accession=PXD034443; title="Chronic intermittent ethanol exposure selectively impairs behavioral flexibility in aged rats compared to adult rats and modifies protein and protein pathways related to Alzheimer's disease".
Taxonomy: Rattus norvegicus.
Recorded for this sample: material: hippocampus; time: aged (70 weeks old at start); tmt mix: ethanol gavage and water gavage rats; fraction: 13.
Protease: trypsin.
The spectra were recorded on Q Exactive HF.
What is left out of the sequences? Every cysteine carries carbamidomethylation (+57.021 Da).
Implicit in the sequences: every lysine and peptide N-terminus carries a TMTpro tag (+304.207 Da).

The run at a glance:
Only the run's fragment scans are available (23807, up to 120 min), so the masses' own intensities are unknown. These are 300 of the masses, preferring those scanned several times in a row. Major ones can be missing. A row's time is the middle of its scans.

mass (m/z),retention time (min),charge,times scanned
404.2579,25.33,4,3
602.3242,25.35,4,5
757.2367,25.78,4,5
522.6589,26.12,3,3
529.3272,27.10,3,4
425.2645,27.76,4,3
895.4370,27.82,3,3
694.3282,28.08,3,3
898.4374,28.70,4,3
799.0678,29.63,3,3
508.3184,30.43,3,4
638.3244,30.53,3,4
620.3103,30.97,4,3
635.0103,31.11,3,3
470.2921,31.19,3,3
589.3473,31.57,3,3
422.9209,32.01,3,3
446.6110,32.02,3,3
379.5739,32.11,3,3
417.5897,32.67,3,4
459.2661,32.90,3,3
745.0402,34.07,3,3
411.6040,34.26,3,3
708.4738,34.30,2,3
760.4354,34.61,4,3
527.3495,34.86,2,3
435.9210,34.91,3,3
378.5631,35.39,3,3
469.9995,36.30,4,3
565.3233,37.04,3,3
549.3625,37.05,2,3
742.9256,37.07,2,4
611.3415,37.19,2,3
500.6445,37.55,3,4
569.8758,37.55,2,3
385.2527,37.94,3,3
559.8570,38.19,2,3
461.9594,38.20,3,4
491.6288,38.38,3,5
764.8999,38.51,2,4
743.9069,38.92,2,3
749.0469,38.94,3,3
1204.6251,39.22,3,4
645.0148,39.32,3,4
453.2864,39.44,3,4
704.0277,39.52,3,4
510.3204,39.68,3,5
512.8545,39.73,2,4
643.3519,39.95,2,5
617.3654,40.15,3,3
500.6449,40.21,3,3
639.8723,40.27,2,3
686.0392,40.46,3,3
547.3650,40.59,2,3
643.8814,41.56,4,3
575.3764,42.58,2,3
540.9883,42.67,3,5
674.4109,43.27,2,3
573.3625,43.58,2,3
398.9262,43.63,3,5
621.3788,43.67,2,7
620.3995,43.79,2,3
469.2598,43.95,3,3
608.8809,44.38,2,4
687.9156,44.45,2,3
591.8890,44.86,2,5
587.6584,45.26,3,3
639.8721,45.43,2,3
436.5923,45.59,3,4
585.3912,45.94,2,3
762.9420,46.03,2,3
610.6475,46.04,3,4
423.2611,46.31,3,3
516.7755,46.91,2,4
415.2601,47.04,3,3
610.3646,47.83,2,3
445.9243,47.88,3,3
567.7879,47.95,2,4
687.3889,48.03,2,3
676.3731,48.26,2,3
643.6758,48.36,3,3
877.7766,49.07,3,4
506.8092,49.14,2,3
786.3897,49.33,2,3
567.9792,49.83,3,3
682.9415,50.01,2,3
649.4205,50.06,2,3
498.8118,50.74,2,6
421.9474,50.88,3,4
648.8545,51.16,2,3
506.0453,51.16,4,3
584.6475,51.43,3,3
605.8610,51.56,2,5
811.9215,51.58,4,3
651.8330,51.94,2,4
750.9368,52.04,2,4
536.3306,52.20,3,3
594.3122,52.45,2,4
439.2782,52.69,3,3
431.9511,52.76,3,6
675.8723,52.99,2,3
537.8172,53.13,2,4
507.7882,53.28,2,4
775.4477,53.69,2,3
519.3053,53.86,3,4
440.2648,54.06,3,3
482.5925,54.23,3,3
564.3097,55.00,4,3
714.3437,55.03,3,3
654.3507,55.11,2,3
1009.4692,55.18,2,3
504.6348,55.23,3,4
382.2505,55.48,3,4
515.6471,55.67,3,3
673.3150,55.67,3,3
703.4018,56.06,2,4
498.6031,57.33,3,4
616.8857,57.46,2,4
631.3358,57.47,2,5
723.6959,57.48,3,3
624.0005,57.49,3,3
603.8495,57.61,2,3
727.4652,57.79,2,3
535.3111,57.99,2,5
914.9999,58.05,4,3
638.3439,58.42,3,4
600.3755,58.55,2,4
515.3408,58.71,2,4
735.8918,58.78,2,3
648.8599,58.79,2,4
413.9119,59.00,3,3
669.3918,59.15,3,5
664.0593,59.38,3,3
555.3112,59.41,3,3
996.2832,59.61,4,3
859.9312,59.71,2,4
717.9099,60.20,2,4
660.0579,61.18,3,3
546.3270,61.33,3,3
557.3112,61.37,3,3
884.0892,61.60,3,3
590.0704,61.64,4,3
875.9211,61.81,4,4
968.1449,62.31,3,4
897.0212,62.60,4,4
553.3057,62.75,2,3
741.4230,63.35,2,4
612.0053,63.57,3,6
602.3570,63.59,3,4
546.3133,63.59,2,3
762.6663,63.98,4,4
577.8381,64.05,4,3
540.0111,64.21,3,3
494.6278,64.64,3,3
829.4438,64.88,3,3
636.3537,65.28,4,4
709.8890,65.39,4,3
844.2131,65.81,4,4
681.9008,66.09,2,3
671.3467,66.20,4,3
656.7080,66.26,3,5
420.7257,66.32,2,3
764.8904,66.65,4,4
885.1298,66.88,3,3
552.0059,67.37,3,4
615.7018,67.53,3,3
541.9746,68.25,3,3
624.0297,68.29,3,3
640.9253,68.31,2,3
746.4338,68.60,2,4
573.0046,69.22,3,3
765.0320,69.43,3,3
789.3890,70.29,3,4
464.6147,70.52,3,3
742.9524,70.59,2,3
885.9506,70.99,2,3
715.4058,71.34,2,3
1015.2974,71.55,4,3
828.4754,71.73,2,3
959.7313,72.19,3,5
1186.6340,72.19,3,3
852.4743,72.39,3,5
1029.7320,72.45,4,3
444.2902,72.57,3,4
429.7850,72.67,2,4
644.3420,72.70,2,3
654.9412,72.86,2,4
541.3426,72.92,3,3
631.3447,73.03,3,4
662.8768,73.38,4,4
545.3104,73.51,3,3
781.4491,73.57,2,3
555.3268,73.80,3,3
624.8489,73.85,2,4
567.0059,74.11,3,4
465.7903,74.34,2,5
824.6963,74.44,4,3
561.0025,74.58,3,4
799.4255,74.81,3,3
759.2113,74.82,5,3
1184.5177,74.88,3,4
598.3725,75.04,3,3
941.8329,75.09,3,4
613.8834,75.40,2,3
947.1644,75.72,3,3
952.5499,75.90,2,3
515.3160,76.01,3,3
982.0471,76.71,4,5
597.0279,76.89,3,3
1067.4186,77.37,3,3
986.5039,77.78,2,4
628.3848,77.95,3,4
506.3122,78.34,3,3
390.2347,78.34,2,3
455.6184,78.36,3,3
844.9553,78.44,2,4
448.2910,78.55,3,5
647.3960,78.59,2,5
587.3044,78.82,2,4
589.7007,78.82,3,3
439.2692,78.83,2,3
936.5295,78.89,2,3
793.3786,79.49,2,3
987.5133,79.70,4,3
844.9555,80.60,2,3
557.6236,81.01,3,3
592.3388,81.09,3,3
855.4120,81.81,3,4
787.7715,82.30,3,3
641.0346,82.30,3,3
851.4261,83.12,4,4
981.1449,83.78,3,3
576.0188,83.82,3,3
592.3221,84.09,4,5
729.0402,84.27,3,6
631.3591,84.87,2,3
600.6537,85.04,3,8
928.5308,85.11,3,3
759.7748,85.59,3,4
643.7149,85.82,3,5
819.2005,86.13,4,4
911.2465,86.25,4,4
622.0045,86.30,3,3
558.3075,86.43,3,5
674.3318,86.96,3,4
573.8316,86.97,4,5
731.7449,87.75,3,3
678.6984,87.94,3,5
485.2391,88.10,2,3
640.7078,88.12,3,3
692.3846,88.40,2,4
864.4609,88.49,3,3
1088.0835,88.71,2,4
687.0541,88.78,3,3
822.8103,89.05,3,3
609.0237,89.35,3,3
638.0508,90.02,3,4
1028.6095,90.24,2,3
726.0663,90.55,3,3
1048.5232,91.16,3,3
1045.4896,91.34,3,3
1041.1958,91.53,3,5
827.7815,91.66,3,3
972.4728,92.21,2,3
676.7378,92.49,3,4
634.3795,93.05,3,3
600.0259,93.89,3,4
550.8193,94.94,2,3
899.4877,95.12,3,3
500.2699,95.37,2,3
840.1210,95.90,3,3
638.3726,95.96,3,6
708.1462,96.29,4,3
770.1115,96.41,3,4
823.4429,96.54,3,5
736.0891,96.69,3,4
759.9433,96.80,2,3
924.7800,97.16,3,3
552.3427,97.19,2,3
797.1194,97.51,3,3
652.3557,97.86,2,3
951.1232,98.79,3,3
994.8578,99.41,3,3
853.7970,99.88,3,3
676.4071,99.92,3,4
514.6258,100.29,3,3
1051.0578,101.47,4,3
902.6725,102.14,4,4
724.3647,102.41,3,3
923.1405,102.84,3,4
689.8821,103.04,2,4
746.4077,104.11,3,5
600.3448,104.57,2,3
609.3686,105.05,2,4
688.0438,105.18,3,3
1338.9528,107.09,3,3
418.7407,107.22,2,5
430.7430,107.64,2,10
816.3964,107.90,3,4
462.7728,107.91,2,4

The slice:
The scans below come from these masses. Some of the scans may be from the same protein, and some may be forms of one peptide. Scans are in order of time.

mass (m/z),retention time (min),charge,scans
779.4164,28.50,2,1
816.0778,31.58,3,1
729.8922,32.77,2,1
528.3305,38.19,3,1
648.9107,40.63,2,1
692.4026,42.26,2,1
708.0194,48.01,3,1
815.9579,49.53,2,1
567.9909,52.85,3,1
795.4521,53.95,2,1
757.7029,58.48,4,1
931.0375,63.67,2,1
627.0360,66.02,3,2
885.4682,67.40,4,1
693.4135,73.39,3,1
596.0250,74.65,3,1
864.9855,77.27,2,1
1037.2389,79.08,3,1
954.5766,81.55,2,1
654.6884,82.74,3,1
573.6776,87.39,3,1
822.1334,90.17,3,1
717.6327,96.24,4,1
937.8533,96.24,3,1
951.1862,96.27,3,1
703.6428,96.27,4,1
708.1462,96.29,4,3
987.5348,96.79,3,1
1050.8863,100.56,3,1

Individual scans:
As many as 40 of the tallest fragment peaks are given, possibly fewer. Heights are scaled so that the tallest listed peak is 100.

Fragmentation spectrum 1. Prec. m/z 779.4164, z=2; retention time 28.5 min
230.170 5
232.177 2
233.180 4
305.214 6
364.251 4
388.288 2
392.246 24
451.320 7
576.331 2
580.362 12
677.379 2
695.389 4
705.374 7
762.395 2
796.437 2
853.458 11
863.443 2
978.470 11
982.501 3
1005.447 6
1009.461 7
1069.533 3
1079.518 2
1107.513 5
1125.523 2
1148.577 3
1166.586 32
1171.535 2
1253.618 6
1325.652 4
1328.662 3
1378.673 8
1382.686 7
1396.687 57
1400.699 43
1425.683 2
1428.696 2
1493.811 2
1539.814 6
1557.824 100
Interpretation: SPSEGTDEK
P(correct): 0.99
Assigned peaks: 451.320 -> y_1, 580.362 -> y_2, 695.389 -> y_3, 796.437 -> y_4, 853.458 -> y_5, 982.501 -> y_6, 1069.533 -> y_7, 1166.586 -> y_8, 392.246 -> b_1, 576.331 -> b_3, 705.374 -> b_4, 762.395 -> b_5, 863.443 -> b_6, 978.470 -> b_7, 1107.513 -> b_8, 677.379 -> y_3-H2O, 1148.577 -> y_8-H2O, 364.251 -> a_1, 1079.518 -> a_8, 1557.824 -> parent, 305.214 -> intact tag

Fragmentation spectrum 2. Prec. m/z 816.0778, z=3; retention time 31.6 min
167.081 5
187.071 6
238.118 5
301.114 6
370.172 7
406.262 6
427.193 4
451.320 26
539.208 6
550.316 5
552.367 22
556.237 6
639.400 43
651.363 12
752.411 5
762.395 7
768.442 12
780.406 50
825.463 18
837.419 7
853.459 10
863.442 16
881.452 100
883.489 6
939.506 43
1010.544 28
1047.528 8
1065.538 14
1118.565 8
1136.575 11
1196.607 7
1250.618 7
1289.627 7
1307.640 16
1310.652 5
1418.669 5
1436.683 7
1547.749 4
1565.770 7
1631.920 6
Interpretation: TSGTETPSANGEAGGGESTK
P(correct): 0.99
Assigned peaks: 451.320 -> y_1, 552.367 -> y_2, 639.400 -> y_3, 768.442 -> y_4, 825.463 -> y_5, 939.506 -> y_7, 1010.544 -> y_8, 1196.607 -> y_10, 1310.652 -> y_11, 1565.770 -> y_14, 406.262 -> b_1, 550.316 -> b_3, 651.363 -> b_4, 780.406 -> b_5, 881.452 -> b_6, 1065.538 -> b_8, 1136.575 -> b_9, 1250.618 -> b_10, 1307.640 -> b_11, 1436.683 -> b_12, 1547.749 -> y_14-H2O, 762.395 -> b_5-H2O, 863.442 -> b_6-H2O, 1047.528 -> b_8-H2O, 1118.565 -> b_9-H2O, 1289.627 -> b_11-H2O, 1418.669 -> b_12-H2O, 752.411 -> a_5, 853.459 -> a_6, 187.071 -> internal GE, 301.114 -> internal NGE, 370.172 -> internal PSAN, 427.193 -> internal PSANG, 556.237 -> internal PSANGE

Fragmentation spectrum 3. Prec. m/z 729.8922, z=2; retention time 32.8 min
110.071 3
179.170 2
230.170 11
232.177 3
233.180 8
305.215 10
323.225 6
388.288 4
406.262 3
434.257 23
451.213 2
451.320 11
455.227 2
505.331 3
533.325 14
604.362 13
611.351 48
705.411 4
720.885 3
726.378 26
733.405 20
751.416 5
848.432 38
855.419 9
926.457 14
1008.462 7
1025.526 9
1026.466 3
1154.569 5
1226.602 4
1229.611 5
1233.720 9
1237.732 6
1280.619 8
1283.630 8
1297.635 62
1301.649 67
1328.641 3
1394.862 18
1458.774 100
Interpretation: EVAEN[Deamidated]CK
P(correct): 0.99
Assigned peaks: 451.320 -> y_1, 611.351 -> y_2, 726.378 -> y_3, 855.419 -> y_4, 926.457 -> y_5, 1025.526 -> y_6, 434.257 -> b_1, 533.325 -> b_2, 604.362 -> b_3, 733.405 -> b_4, 848.432 -> b_5, 1008.462 -> b_6, 406.262 -> a_1, 505.331 -> a_2, 705.411 -> a_4, 720.885 -> parent-H2O²⁺, 1458.774 -> parent, 305.215 -> intact tag

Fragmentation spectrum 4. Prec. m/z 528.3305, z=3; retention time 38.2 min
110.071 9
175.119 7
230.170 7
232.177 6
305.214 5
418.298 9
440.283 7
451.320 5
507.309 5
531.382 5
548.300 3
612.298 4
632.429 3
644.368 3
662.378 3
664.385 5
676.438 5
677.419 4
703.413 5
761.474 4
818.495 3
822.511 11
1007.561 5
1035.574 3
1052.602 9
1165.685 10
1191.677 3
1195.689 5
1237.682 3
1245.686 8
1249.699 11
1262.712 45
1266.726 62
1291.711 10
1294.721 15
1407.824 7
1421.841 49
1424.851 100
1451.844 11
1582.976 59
Interpretation: LITEGASKR
P(correct): 0.90
Assigned peaks: 175.119 -> y_1, 822.511 -> y_5, 1052.602 -> y_7, 1165.685 -> y_8, 418.298 -> b_1, 531.382 -> b_2, 632.429 -> b_3, 761.474 -> b_4, 818.495 -> b_5, 676.438 -> y_3-H2O, 1035.574 -> y_7-NH3, 1582.976 -> parent, 305.214 -> intact tag

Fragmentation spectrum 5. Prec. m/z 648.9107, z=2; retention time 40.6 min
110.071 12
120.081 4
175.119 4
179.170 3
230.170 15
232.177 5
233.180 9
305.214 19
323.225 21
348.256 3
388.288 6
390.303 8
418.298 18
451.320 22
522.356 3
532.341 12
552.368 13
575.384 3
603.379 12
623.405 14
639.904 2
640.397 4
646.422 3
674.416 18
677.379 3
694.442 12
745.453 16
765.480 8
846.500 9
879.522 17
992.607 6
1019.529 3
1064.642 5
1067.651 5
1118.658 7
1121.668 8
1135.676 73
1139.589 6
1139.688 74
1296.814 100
Interpretation: LNAAATK
P(correct): 0.99
Assigned peaks: 451.320 -> y_1, 552.368 -> y_2, 623.405 -> y_3, 694.442 -> y_4, 765.480 -> y_5, 879.522 -> y_6, 418.298 -> b_1, 532.341 -> b_2, 603.379 -> b_3, 674.416 -> b_4, 745.453 -> b_5, 846.500 -> b_6, 390.303 -> a_1, 575.384 -> a_3, 646.422 -> a_4, 639.904 -> parent-H2O²⁺, 640.397 -> parent-NH3²⁺, 1296.814 -> parent, 305.214 -> intact tag

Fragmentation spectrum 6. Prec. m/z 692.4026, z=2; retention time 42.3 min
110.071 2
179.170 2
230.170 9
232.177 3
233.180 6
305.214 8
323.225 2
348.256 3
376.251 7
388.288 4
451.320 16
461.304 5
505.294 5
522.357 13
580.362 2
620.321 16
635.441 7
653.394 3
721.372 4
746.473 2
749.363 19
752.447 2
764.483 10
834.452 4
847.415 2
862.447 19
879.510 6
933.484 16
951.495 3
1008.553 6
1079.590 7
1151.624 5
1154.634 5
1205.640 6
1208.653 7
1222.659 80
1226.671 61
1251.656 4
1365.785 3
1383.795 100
Interpretation: AEDELAK
P(correct): 0.99
Assigned peaks: 451.320 -> y_1, 522.357 -> y_2, 635.441 -> y_3, 764.483 -> y_4, 879.510 -> y_5, 1008.553 -> y_6, 376.251 -> b_1, 505.294 -> b_2, 620.321 -> b_3, 749.363 -> b_4, 862.447 -> b_5, 933.484 -> b_6, 746.473 -> y_4-H2O, 348.256 -> a_1, 721.372 -> a_4, 834.452 -> a_5, 1383.795 -> parent, 305.214 -> intact tag

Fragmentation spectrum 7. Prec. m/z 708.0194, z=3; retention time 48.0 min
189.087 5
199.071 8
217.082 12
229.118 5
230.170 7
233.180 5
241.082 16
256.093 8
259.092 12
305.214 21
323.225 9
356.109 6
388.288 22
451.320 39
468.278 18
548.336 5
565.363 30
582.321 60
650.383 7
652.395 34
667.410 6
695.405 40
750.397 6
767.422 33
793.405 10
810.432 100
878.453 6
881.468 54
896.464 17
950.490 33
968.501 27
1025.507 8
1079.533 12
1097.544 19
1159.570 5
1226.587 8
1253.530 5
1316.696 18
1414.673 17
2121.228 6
Interpretation: YNLDASEEEDSNK
P(correct): 0.99
Assigned peaks: 451.320 -> y_1, 565.363 -> y_2, 652.395 -> y_3, 767.422 -> y_4, 896.464 -> y_5, 1025.507 -> y_6, 468.278 -> b_1, 582.321 -> b_2, 695.405 -> b_3, 810.432 -> b_4, 881.468 -> b_5, 968.501 -> b_6, 1097.544 -> b_7, 1226.587 -> b_8, 548.336 -> y_2-NH3, 750.397 -> y_4-NH3, 878.453 -> y_5-H2O, 793.405 -> b_4-NH3, 950.490 -> b_6-H2O, 1079.533 -> b_7-H2O, 667.410 -> a_3, 189.087 -> internal SE-CO, 199.071 -> internal SE-H2O, 217.082 -> internal SE, 229.118 -> internal LD, 241.082 -> internal EE-H2O, 259.092 -> internal EE, 305.214 -> intact tag

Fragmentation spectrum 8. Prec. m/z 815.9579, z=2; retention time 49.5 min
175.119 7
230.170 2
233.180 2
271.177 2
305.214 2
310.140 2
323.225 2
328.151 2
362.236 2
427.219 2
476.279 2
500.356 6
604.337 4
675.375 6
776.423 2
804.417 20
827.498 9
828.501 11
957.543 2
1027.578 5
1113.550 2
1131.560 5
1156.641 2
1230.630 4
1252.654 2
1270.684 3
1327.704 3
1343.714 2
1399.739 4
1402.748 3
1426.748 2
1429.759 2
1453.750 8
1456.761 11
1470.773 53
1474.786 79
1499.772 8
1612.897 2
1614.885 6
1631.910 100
Interpretation: GNQAEPTEVIIR
P(correct): 0.99
Assigned peaks: 175.119 -> y_1, 500.356 -> y_4, 827.498 -> y_7, 1027.578 -> y_9, 362.236 -> b_1, 476.279 -> b_2, 604.337 -> b_3, 675.375 -> b_4, 804.417 -> b_5, 1131.560 -> b_8, 1230.630 -> b_9, 1343.714 -> b_10, 271.177 -> y_2-NH3, 1252.654 -> y_11-NH3, 1113.550 -> b_8-H2O, 776.423 -> a_5, 305.214 -> intact tag

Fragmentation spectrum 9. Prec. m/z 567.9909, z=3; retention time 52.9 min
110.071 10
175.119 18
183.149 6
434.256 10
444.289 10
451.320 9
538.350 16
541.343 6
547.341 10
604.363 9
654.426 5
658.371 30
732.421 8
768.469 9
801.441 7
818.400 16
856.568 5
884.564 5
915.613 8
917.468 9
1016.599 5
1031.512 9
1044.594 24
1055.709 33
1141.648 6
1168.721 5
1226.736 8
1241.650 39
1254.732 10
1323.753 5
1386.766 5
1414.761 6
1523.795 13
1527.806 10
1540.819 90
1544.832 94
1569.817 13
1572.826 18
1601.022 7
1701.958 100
Interpretation: RPLNVCPICLR
P(correct): 0.99
Assigned peaks: 175.119 -> y_1, 658.371 -> y_5, 818.400 -> y_6, 917.468 -> y_7, 1031.512 -> y_8, 1241.650 -> y_10, 884.564 -> b_5, 1044.594 -> b_6, 1141.648 -> b_7, 1254.732 -> b_8, 1414.761 -> b_9, 541.343 -> b_2-NH3, 654.426 -> b_3-NH3, 768.469 -> b_4-NH3, 856.568 -> a_5, 1016.599 -> a_6, 1226.736 -> a_8, 1386.766 -> a_9, 1701.958 -> parent

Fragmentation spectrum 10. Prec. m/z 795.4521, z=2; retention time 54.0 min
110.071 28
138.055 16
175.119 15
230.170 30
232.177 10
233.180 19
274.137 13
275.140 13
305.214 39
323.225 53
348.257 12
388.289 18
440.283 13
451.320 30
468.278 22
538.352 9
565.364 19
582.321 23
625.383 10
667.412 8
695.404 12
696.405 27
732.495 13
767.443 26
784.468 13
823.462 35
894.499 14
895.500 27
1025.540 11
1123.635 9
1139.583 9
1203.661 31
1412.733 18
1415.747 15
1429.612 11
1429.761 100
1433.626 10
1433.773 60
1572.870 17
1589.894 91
Interpretation: YNLQAMNK
P(correct): 0.99
Assigned peaks: 451.320 -> y_1, 565.364 -> y_2, 696.405 -> y_3, 767.443 -> y_4, 895.500 -> y_5, 468.278 -> b_1, 582.321 -> b_2, 695.404 -> b_3, 823.462 -> b_4, 894.499 -> b_5, 1025.540 -> b_6, 1139.583 -> b_7, 440.283 -> a_1, 667.412 -> a_3, 1589.894 -> parent, 305.214 -> intact tag

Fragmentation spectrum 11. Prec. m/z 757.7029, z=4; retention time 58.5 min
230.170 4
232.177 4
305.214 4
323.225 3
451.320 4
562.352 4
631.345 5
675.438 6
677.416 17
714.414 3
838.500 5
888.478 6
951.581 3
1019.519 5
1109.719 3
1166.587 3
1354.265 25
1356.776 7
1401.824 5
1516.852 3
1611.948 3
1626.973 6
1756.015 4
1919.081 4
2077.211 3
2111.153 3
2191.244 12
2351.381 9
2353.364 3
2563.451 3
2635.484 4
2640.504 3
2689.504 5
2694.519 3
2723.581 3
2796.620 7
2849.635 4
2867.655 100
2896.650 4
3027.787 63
Interpretation: GTVLYLQKDEYKPEK
P(correct): 0.99
Assigned peaks: 451.320 -> y_1, 677.416 -> y_3, 1109.719 -> y_4, 1401.824 -> y_6, 1516.852 -> y_7, 2077.211 -> y_9, 2353.364 -> y_11, 562.352 -> b_3, 675.438 -> b_4, 838.500 -> b_5, 951.581 -> b_6, 1626.973 -> b_9, 1756.015 -> b_10, 1919.081 -> b_11, 2351.381 -> b_12, 3027.787 -> parent, 305.214 -> intact tag

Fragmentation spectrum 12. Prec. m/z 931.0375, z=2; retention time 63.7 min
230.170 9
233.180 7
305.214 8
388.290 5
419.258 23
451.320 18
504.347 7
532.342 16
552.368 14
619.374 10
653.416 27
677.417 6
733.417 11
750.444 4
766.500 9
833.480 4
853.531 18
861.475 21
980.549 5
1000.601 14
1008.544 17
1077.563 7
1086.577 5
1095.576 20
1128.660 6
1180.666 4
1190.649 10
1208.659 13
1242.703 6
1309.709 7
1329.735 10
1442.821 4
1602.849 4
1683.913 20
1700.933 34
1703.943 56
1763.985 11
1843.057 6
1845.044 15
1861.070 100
Interpretation: NISNQFSITTK
P(correct): 0.99
Assigned peaks: 451.320 -> y_1, 552.368 -> y_2, 653.416 -> y_3, 766.500 -> y_4, 853.531 -> y_5, 1000.601 -> y_6, 1128.660 -> y_7, 1242.703 -> y_8, 1329.735 -> y_9, 1442.821 -> y_10, 419.258 -> b_1, 532.342 -> b_2, 619.374 -> b_3, 733.417 -> b_4, 861.475 -> b_5, 1008.544 -> b_6, 1095.576 -> b_7, 1208.659 -> b_8, 1309.709 -> b_9, 1077.563 -> b_7-H2O, 1190.649 -> b_8-H2O, 504.347 -> a_2, 833.480 -> a_5, 980.549 -> a_6, 1180.666 -> a_8, 1861.070 -> parent, 305.214 -> intact tag

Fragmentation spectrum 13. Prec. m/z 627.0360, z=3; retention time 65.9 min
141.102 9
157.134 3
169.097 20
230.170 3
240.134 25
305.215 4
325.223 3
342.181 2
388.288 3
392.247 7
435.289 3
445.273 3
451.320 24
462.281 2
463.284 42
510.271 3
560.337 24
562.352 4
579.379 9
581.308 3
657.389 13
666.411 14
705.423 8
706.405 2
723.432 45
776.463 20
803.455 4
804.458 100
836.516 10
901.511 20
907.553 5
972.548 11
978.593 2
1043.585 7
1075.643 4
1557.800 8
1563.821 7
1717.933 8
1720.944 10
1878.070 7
Interpretation: SAPPFPAAIGSQK
P(correct): 0.99
Assigned peaks: 451.320 -> y_1, 579.379 -> y_2, 666.411 -> y_3, 723.432 -> y_4, 836.516 -> y_5, 907.553 -> y_6, 978.593 -> y_7, 1075.643 -> y_8, 392.247 -> b_1, 463.284 -> b_2, 560.337 -> b_3, 657.389 -> b_4, 804.458 -> b_5, 901.511 -> b_6, 972.548 -> b_7, 1043.585 -> b_8, 562.352 -> y_2-NH3, 705.423 -> y_4-H2O, 706.405 -> y_4-NH3, 445.273 -> b_2-H2O, 435.289 -> a_2, 776.463 -> a_5, 141.102 -> internal AP-CO, 169.097 -> internal AP, 240.134 -> internal PAA, 342.181 -> internal PPF, 510.271 -> internal PPFPA, 581.308 -> internal PPFPAA, 305.215 -> intact tag

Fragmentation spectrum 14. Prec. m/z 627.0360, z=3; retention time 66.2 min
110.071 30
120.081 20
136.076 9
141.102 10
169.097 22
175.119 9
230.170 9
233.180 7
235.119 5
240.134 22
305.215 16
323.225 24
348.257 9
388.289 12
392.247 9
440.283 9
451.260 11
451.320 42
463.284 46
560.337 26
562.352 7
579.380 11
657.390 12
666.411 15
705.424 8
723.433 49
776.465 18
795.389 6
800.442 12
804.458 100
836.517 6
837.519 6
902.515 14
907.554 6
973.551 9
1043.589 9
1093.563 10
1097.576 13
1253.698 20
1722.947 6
Same precursor as scan 13 and at about the same time. Recurring here: scan 13's b_5, b_8, y_1, y_2, y_3, y_4, y_5 and y_6.
Interpretation: SAPPFPAAIGSQK
P(correct): 0.99
Assigned peaks: 451.320 -> y_1, 579.380 -> y_2, 666.411 -> y_3, 723.433 -> y_4, 836.517 -> y_5, 907.554 -> y_6, 392.247 -> b_1, 463.284 -> b_2, 560.337 -> b_3, 657.390 -> b_4, 804.458 -> b_5, 1043.589 -> b_8, 562.352 -> y_2-NH3, 705.424 -> y_4-H2O, 776.465 -> a_5, 141.102 -> internal AP-CO, 169.097 -> internal AP, 240.134 -> internal PAA, 120.081 -> imm F, 305.215 -> intact tag, 837.519 -> y_5 isotope

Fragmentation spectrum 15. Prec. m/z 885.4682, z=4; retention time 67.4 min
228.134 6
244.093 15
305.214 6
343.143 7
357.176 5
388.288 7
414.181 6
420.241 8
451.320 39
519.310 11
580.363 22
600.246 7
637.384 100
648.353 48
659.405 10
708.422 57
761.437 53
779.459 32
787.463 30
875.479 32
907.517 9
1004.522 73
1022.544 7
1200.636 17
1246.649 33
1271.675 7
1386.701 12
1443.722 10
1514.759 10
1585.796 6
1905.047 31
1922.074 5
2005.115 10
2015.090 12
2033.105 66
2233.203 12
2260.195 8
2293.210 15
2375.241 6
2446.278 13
Interpretation: DVELNELEPEKQPMNAADGAAAGEK
P(correct): 0.99
Assigned peaks: 451.320 -> y_1, 580.363 -> y_2, 637.384 -> y_3, 708.422 -> y_4, 779.459 -> y_5, 907.517 -> y_7, 1022.544 -> y_8, 2293.210 -> y_17, 420.241 -> b_1, 519.310 -> b_2, 648.353 -> b_3, 761.437 -> b_4, 875.479 -> b_5, 1004.522 -> b_6, 1246.649 -> b_8, 1905.047 -> b_11, 2033.105 -> b_12, 2375.241 -> b_15, 2446.278 -> b_16, 2015.090 -> b_12-H2O, 2005.115 -> a_12, 228.134 -> internal LN, 244.093 -> internal NE, 343.143 -> internal PMN, 357.176 -> internal ELN, 414.181 -> internal PMNA, 600.246 -> internal PMNAAD, 659.405 -> internal PEK, 787.463 -> internal PEKQ, 305.214 -> intact tag

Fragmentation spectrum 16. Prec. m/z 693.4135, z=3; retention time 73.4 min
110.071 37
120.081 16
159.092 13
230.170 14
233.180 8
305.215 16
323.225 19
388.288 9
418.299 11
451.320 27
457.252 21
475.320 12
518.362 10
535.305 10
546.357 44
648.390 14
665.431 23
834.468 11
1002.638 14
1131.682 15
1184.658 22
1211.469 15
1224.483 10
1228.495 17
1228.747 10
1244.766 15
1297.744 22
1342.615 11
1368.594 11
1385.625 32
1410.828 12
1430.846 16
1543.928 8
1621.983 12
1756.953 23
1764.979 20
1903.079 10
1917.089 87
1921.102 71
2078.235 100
Interpretation: TEIWLELKPQGR
P(correct): 0.99
Assigned peaks: 457.252 -> y_4, 1002.638 -> y_6, 1131.682 -> y_7, 1244.766 -> y_8, 1430.846 -> y_9, 1543.928 -> y_10, 535.305 -> b_2, 648.390 -> b_3, 834.468 -> b_4, 1621.983 -> b_8, 2078.235 -> parent, 159.092 -> imm W, 305.215 -> intact tag

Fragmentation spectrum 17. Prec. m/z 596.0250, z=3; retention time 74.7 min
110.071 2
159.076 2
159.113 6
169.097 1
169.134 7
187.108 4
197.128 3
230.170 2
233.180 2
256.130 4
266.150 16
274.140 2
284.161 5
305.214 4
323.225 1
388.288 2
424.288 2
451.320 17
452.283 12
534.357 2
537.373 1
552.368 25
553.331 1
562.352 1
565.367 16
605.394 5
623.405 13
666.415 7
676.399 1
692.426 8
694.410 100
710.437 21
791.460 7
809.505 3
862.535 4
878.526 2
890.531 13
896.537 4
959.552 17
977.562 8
Interpretation: FLEPVSVSATK
P(correct): 0.99
Assigned peaks: 451.320 -> y_1, 552.368 -> y_2, 623.405 -> y_3, 710.437 -> y_4, 809.505 -> y_5, 896.537 -> y_6, 452.283 -> b_1, 565.367 -> b_2, 694.410 -> b_3, 791.460 -> b_4, 890.531 -> b_5, 977.562 -> b_6, 534.357 -> y_2-H2O, 605.394 -> y_3-H2O, 692.426 -> y_4-H2O, 878.526 -> y_6-H2O, 676.399 -> b_3-H2O, 959.552 -> b_6-H2O, 424.288 -> a_1, 537.373 -> a_2, 666.415 -> a_3, 862.535 -> a_5, 159.076 -> internal SA, 159.113 -> internal VS-CO, 169.097 -> internal VS-H2O, 169.134 -> internal PV-CO, 187.108 -> internal VS, 197.128 -> internal PV, 256.130 -> internal SVS-H2O, 266.150 -> internal PVS-H2O, 274.140 -> internal SVS, 284.161 -> internal PVS, 305.214 -> intact tag

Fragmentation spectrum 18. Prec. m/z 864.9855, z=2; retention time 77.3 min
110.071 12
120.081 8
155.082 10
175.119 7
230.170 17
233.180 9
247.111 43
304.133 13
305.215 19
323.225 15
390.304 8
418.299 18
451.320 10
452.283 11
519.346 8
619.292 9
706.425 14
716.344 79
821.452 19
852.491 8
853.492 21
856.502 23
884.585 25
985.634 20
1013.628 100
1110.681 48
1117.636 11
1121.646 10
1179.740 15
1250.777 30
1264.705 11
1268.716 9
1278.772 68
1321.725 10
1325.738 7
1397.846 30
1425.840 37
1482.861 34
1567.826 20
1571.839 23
Interpretation: FKEPPAFGPM
P(correct): 0.99
Assigned peaks: 247.111 -> y_2, 304.133 -> y_3, 619.292 -> y_6, 716.344 -> y_7, 452.283 -> b_1, 884.585 -> b_2, 1013.628 -> b_3, 1110.681 -> b_4, 1278.772 -> b_6, 1425.840 -> b_7, 1482.861 -> b_8, 985.634 -> a_3, 1250.777 -> a_6, 1397.846 -> a_7, 155.082 -> internal GP, 120.081 -> imm F, 305.215 -> intact tag

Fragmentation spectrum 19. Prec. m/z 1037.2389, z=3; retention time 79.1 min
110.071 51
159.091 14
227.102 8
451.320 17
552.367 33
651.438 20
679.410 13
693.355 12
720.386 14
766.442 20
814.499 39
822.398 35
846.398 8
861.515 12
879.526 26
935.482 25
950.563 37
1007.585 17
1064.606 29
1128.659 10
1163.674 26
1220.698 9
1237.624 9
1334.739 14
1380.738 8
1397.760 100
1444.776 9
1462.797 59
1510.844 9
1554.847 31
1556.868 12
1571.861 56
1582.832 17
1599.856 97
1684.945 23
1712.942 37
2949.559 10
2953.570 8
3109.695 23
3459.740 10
Interpretation: GLGFSIAGGVGNQHIPGDNSIYVTK
P(correct): 0.99
Assigned peaks: 451.320 -> y_1, 552.367 -> y_2, 651.438 -> y_3, 814.499 -> y_4, 1128.659 -> y_7, 1397.760 -> y_10, 1510.844 -> y_11, 679.410 -> b_4, 766.442 -> b_5, 879.526 -> b_6, 950.563 -> b_7, 1007.585 -> b_8, 1064.606 -> b_9, 1163.674 -> b_10, 1220.698 -> b_11, 1334.739 -> b_12, 1462.797 -> b_13, 1599.856 -> b_14, 1712.942 -> b_15, 1380.738 -> y_10-NH3, 861.515 -> b_6-H2O, 1444.776 -> b_13-H2O, 1582.832 -> b_14-NH3, 1571.861 -> a_14, 1684.945 -> a_15, 3109.695 -> parent, 110.071 -> imm H

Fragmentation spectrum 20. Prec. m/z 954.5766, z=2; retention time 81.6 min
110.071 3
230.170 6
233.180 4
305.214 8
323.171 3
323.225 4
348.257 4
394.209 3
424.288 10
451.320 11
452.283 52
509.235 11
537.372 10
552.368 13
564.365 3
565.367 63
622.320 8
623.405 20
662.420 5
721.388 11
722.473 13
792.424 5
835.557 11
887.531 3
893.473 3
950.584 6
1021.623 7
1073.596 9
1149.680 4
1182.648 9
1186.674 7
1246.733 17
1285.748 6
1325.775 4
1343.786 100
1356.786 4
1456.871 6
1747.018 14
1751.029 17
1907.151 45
Interpretation: FLPPQADIVATK
P(correct): 0.99
Assigned peaks: 451.320 -> y_1, 552.368 -> y_2, 623.405 -> y_3, 722.473 -> y_4, 835.557 -> y_5, 950.584 -> y_6, 1021.623 -> y_7, 1149.680 -> y_8, 1246.733 -> y_9, 1343.786 -> y_10, 1456.871 -> y_11, 452.283 -> b_1, 565.367 -> b_2, 662.420 -> b_3, 887.531 -> b_5, 1073.596 -> b_7, 1186.674 -> b_8, 1285.748 -> b_9, 1356.786 -> b_10, 1325.775 -> y_10-H2O, 424.288 -> a_1, 537.372 -> a_2, 323.171 -> internal PPQ, 394.209 -> internal PPQA, 509.235 -> internal PPQAD, 622.320 -> internal PPQADI, 305.214 -> intact tag

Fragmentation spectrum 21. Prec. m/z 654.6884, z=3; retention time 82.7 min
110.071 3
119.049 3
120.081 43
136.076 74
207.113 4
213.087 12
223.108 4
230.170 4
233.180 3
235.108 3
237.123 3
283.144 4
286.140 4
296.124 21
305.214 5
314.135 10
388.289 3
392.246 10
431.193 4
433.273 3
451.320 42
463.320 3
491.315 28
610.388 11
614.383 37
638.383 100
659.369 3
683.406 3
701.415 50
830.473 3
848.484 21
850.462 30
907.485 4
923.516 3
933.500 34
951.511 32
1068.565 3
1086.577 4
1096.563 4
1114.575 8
Interpretation: SVFPDTYFSYK
P(correct): 0.99
Assigned peaks: 451.320 -> y_1, 614.383 -> y_2, 701.415 -> y_3, 848.484 -> y_4, 392.246 -> b_1, 491.315 -> b_2, 638.383 -> b_3, 850.462 -> b_5, 951.511 -> b_6, 1114.575 -> b_7, 683.406 -> y_3-H2O, 830.473 -> y_4-H2O, 933.500 -> b_6-H2O, 1096.563 -> b_7-H2O, 463.320 -> a_2, 610.388 -> a_3, 923.516 -> a_6, 1086.577 -> a_7, 207.113 -> internal FS-CO, 213.087 -> internal PD, 235.108 -> internal FS, 296.124 -> internal PDT-H2O, 314.135 -> internal PDT, 120.081 -> imm F, 136.076 -> imm Y, 305.214 -> intact tag

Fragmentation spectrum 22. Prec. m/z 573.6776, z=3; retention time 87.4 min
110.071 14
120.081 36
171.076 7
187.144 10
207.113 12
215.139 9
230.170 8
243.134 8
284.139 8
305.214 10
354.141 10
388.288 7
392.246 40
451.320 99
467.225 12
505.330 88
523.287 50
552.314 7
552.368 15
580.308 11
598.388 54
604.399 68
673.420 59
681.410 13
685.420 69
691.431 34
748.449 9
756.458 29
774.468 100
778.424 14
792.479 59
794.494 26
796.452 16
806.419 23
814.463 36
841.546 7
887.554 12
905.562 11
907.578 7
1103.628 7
Interpretation: SIVSTLESFK
P(correct): 0.99
Assigned peaks: 451.320 -> y_1, 598.388 -> y_2, 685.420 -> y_3, 814.463 -> y_4, 392.246 -> b_1, 505.330 -> b_2, 604.399 -> b_3, 691.431 -> b_4, 792.479 -> b_5, 905.562 -> b_6, 796.452 -> y_4-H2O, 673.420 -> b_4-H2O, 774.468 -> b_5-H2O, 887.554 -> b_6-H2O, 1103.628 -> b_8-H2O, 187.144 -> internal TL-CO, 215.139 -> internal TL, 243.134 -> internal LE, 120.081 -> imm F, 305.214 -> intact tag

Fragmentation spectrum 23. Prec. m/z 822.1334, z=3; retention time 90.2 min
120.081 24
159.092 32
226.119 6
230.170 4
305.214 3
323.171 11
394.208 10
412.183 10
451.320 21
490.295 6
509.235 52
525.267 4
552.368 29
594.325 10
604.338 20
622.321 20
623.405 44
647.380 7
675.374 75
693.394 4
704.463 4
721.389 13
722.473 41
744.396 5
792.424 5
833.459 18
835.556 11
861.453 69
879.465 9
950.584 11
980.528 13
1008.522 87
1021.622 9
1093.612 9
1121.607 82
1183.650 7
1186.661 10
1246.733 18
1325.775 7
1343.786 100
Relative to scan 20, this peptide measures about 556.24 Da heavier. Recurring here: that scan's y_2, y_3, y_4, y_5, y_6, y_7, y_9 and y_10. Moved by the same mass: that scan's b_1 to 1008.522 (b_6 here), b_2 to 1121.607 (b_7 here).
Interpretation: GQNAWFLPPQADIVATK
P(correct): 0.99
Assigned peaks: 451.320 -> y_1, 552.368 -> y_2, 623.405 -> y_3, 722.473 -> y_4, 835.556 -> y_5, 950.584 -> y_6, 1021.622 -> y_7, 1246.733 -> y_9, 1343.786 -> y_10, 490.295 -> b_2, 604.338 -> b_3, 675.374 -> b_4, 861.453 -> b_5, 1008.522 -> b_6, 1121.607 -> b_7, 704.463 -> y_4-H2O, 1325.775 -> y_10-H2O, 647.380 -> a_4, 833.459 -> a_5, 980.528 -> a_6, 1093.612 -> a_7, 226.119 -> internal PQ, 323.171 -> internal PPQ, 394.208 -> internal PPQA, 412.183 -> internal PQAD, 509.235 -> internal PPQAD, 525.267 -> internal PQADI, 622.321 -> internal PPQADI, 120.081 -> imm F, 159.092 -> imm W, 305.214 -> intact tag

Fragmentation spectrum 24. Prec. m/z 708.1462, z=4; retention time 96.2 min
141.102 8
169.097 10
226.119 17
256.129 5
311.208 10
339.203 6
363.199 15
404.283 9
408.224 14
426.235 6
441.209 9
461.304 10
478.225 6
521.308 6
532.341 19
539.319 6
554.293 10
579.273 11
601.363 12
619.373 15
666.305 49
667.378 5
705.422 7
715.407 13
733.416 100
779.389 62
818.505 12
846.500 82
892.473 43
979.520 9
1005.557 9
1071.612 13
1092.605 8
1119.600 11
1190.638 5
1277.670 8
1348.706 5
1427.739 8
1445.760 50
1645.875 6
Interpretation: VGASNLPAGISLPASANLLLSTDSTR
P(correct): 0.99
Assigned peaks: 363.199 -> y_3, 478.225 -> y_4, 579.273 -> y_5, 666.305 -> y_6, 779.389 -> y_7, 892.473 -> y_8, 1005.557 -> y_9, 1119.600 -> y_10, 1190.638 -> y_11, 1277.670 -> y_12, 1348.706 -> y_13, 1445.760 -> y_14, 1645.875 -> y_16, 404.283 -> b_1, 461.304 -> b_2, 532.341 -> b_3, 619.373 -> b_4, 733.416 -> b_5, 846.500 -> b_6, 1071.612 -> b_9, 1427.739 -> y_14-H2O, 601.363 -> b_4-H2O, 715.407 -> b_5-H2O, 705.422 -> a_5, 818.505 -> a_6, 141.102 -> internal PA-CO, 169.097 -> internal PA, 226.119 -> internal PAG, 256.129 -> internal PAS, 339.203 -> internal LPAG, 426.235 -> internal PAGIS, 441.209 -> internal PASAN, 539.319 -> internal PAGISL, 554.293 -> internal PASANL

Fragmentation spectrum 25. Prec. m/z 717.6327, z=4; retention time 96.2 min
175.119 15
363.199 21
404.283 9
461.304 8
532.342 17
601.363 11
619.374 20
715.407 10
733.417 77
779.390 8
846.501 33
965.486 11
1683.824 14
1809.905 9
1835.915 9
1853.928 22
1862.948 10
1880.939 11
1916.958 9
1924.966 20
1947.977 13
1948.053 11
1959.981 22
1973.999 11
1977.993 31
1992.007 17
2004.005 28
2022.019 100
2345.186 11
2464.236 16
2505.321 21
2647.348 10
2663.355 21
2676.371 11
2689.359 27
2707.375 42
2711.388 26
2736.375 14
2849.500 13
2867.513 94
Interpretation: unassigned

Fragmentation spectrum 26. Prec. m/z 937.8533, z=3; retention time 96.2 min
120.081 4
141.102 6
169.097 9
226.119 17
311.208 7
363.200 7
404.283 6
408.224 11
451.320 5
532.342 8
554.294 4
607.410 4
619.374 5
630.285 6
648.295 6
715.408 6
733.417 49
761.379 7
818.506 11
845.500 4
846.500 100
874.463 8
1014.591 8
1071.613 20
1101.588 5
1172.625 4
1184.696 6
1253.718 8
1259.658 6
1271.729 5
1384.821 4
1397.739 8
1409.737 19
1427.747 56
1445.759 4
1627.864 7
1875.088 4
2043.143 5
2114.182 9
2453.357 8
Interpretation: VGASNLPAGISLPASANLLLST[Dehydrated]DSTR
P(correct): 0.35
Also possible: VGASNLPAGISLPASANLLLS[Dehydrated]TDSTR - 0.25; VGASNLPAGISLPASANLLLSTD[Dehydrated]STR - 0.25
The fragments leave the site open.
Assigned peaks under the best match: 363.200 -> y_3, 648.295 -> y_6, 761.379 -> y_7, 874.463 -> y_8, 1101.588 -> y_10, 1172.625 -> y_11, 1259.658 -> y_12, 1427.747 -> y_14, 1627.864 -> y_16, 404.283 -> b_1, 532.342 -> b_3, 619.374 -> b_4, 733.417 -> b_5, 846.500 -> b_6, 1014.591 -> b_8, 1071.613 -> b_9, 1184.696 -> b_10, 1271.729 -> b_11, 1384.821 -> b_12, 630.285 -> y_6-H2O, 1409.737 -> y_14-H2O, 715.408 -> b_5-H2O, 1253.718 -> b_11-H2O, 818.506 -> a_6, 141.102 -> internal PA-CO, 169.097 -> internal PA, 226.119 -> internal PAG, 554.294 -> internal PASANL

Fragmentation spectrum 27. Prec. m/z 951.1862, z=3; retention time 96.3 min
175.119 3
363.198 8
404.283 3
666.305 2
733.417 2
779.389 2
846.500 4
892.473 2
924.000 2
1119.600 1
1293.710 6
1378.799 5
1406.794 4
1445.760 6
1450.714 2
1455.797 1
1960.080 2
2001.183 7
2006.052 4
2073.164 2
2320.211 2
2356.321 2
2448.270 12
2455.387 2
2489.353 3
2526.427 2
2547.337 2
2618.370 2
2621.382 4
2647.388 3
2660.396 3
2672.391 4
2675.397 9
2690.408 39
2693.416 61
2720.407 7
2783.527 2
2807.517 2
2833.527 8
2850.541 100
Interpretation: unassigned

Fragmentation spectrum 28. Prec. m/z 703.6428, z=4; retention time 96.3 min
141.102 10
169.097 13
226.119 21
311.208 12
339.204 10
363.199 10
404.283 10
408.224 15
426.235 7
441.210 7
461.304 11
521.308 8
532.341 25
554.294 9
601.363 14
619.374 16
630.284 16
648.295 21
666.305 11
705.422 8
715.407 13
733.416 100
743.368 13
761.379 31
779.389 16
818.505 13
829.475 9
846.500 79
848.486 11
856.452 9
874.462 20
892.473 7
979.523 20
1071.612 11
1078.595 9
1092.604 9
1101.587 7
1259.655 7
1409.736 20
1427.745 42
Interpretation: none found

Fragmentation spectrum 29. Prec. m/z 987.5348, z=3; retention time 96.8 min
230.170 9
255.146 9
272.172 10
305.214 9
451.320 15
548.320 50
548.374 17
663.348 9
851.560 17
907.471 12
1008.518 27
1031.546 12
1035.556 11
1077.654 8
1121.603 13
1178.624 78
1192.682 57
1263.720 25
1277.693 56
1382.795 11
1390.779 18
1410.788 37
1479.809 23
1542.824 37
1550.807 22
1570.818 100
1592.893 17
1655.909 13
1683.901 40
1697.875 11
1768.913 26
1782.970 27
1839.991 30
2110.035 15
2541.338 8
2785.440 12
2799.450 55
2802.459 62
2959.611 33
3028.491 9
Interpretation: NKPEDAFCIVGITMIDLYPR
P(correct): 0.99
Assigned peaks: 272.172 -> y_2, 548.320 -> y_4, 663.348 -> y_5, 907.471 -> y_7, 1008.518 -> y_8, 1121.603 -> y_9, 1178.624 -> y_10, 1277.693 -> y_11, 1390.779 -> y_12, 1550.807 -> y_13, 1697.875 -> y_14, 1768.913 -> y_15, 2110.035 -> y_18, 851.560 -> b_2, 1077.654 -> b_4, 1192.682 -> b_5, 1263.720 -> b_6, 1410.788 -> b_7, 1570.818 -> b_8, 1683.901 -> b_9, 1782.970 -> b_10, 1839.991 -> b_11, 255.146 -> y_2-NH3, 1382.795 -> a_7, 1542.824 -> a_8, 1655.909 -> a_9, 305.214 -> intact tag

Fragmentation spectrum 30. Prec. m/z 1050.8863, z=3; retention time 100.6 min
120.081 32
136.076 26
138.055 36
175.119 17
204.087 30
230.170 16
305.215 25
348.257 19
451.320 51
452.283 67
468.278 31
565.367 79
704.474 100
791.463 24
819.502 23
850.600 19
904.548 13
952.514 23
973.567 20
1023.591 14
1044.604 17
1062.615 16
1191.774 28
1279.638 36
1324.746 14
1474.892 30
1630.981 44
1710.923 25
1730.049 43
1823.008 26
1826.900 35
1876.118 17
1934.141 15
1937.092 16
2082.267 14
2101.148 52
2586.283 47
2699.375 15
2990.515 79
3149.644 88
Interpretation: FIPEISAYVGTFLEGCQDDPKR
P(correct): 0.90
Assigned peaks: 175.119 -> y_1, 704.474 -> y_3, 819.502 -> y_4, 1279.638 -> y_8, 1826.900 -> y_13, 2586.283 -> y_20, 2699.375 -> y_21, 452.283 -> b_1, 565.367 -> b_2, 791.463 -> b_4, 904.548 -> b_5, 1062.615 -> b_7, 1324.746 -> b_9, 973.567 -> b_6-H2O, 1044.604 -> b_7-H2O, 120.081 -> imm F, 136.076 -> imm Y, 305.215 -> intact tag

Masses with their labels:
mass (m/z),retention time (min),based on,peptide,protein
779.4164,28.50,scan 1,SPSEGTDEK,Psd3
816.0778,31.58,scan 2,TSGTETPSANGEAGGGESTK,Dnajb12
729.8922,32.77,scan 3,EVAEN[Deamidated]CK,Idh3a
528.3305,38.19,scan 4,LITEGASKR,Idh3a
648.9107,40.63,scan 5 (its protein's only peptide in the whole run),LNAAATK,Cep97 (rests on one peptide)
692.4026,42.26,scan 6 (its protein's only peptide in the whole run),AEDELAK,Camsap1 (rests on one peptide)
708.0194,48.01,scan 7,YNLDASEEEDSNK,Zranb2
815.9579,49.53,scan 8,GNQAEPTEVIIR,Ank3
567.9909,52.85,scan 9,RPLNVCPICLR,Amz2
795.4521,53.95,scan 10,YNLQAMNK,Mybbp1a
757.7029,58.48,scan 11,GTVLYLQKDEYKPEK,Psd3
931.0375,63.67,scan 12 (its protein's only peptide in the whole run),NISNQFSITTK,Scrn3 (rests on one peptide)
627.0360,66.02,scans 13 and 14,SAPPFPAAIGSQK,Psd3
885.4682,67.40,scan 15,DVELNELEPEKQPMNAADGAAAGEK,Slc3a2
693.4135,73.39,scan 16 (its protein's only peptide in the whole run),TEIWLELKPQGR,Prkcq (rests on one peptide)
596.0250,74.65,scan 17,FLEPVSVSATK,Amz2
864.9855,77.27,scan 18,FKEPPAFGPM,Ppp3cb
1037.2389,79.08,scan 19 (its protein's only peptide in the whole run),GLGFSIAGGVGNQHIPGDNSIYVTK,Dlg4 (or a close relative) (rests on one peptide)
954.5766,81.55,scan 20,FLPPQADIVATK,Slc3a2
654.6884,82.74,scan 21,SVFPDTYFSYK,Ank3
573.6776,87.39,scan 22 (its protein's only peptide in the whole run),SIVSTLESFK,Katnal1 (rests on one peptide)
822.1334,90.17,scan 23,GQNAWFLPPQADIVATK,Slc3a2
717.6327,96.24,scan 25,no label,-
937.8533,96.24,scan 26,VGASNLPAGISLPASANLLLST[Dehydrated]DSTR (site uncertain),Slc3a2
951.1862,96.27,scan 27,no label,-
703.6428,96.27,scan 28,no label,-
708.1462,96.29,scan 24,VGASNLPAGISLPASANLLLSTDSTR,Slc3a2
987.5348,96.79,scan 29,NKPEDAFCIVGITMIDLYPR,Amz2
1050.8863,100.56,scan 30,FIPEISAYVGTFLEGCQDDPKR,Mybbp1a

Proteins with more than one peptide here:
- Scans 1, 11, 13 and 14: 3 peptides of Pleckstrin and Sec7 domain containing 3 (Psd3, A0A8I5Y8H6). These scans cover residues 996-1004, 1069-1083 and 1149-1161 of its 1296 residues.
- Scans 3 and 4: 2 peptides of Isocitrate dehydrogenase [NAD] subunit alpha, mitochondrial (Idh3a, Q99NA5). These scans cover residues 170-178 and 217-223 of its 366 residues.
- Scans 8 and 21: 2 peptides of Ankyrin 3 (Ank3, A0ABK0M8U1). These scans cover residues 2290-2301 and 3451-3461 of its 4292 residues.
- Scans 9, 17 and 29: 3 peptides of Archaemetzincin-2 (Amz2, Q400C7). These scans cover residues 126-136, 162-181 and 284-294 of its 359 residues.
- Scans 10 and 30: 2 peptides of Myb-binding protein 1A (Mybbp1a, O35821). These scans cover residues 117-124 and 346-367 of its 1344 residues.
- Scans 15, 20, 23, 24 and 26: 4 peptides of Amino acid transporter heavy chain SLC3A2 (Slc3a2, Q794F9). These scans cover residues 11-35, 207-223 and 472-497 of its 527 residues.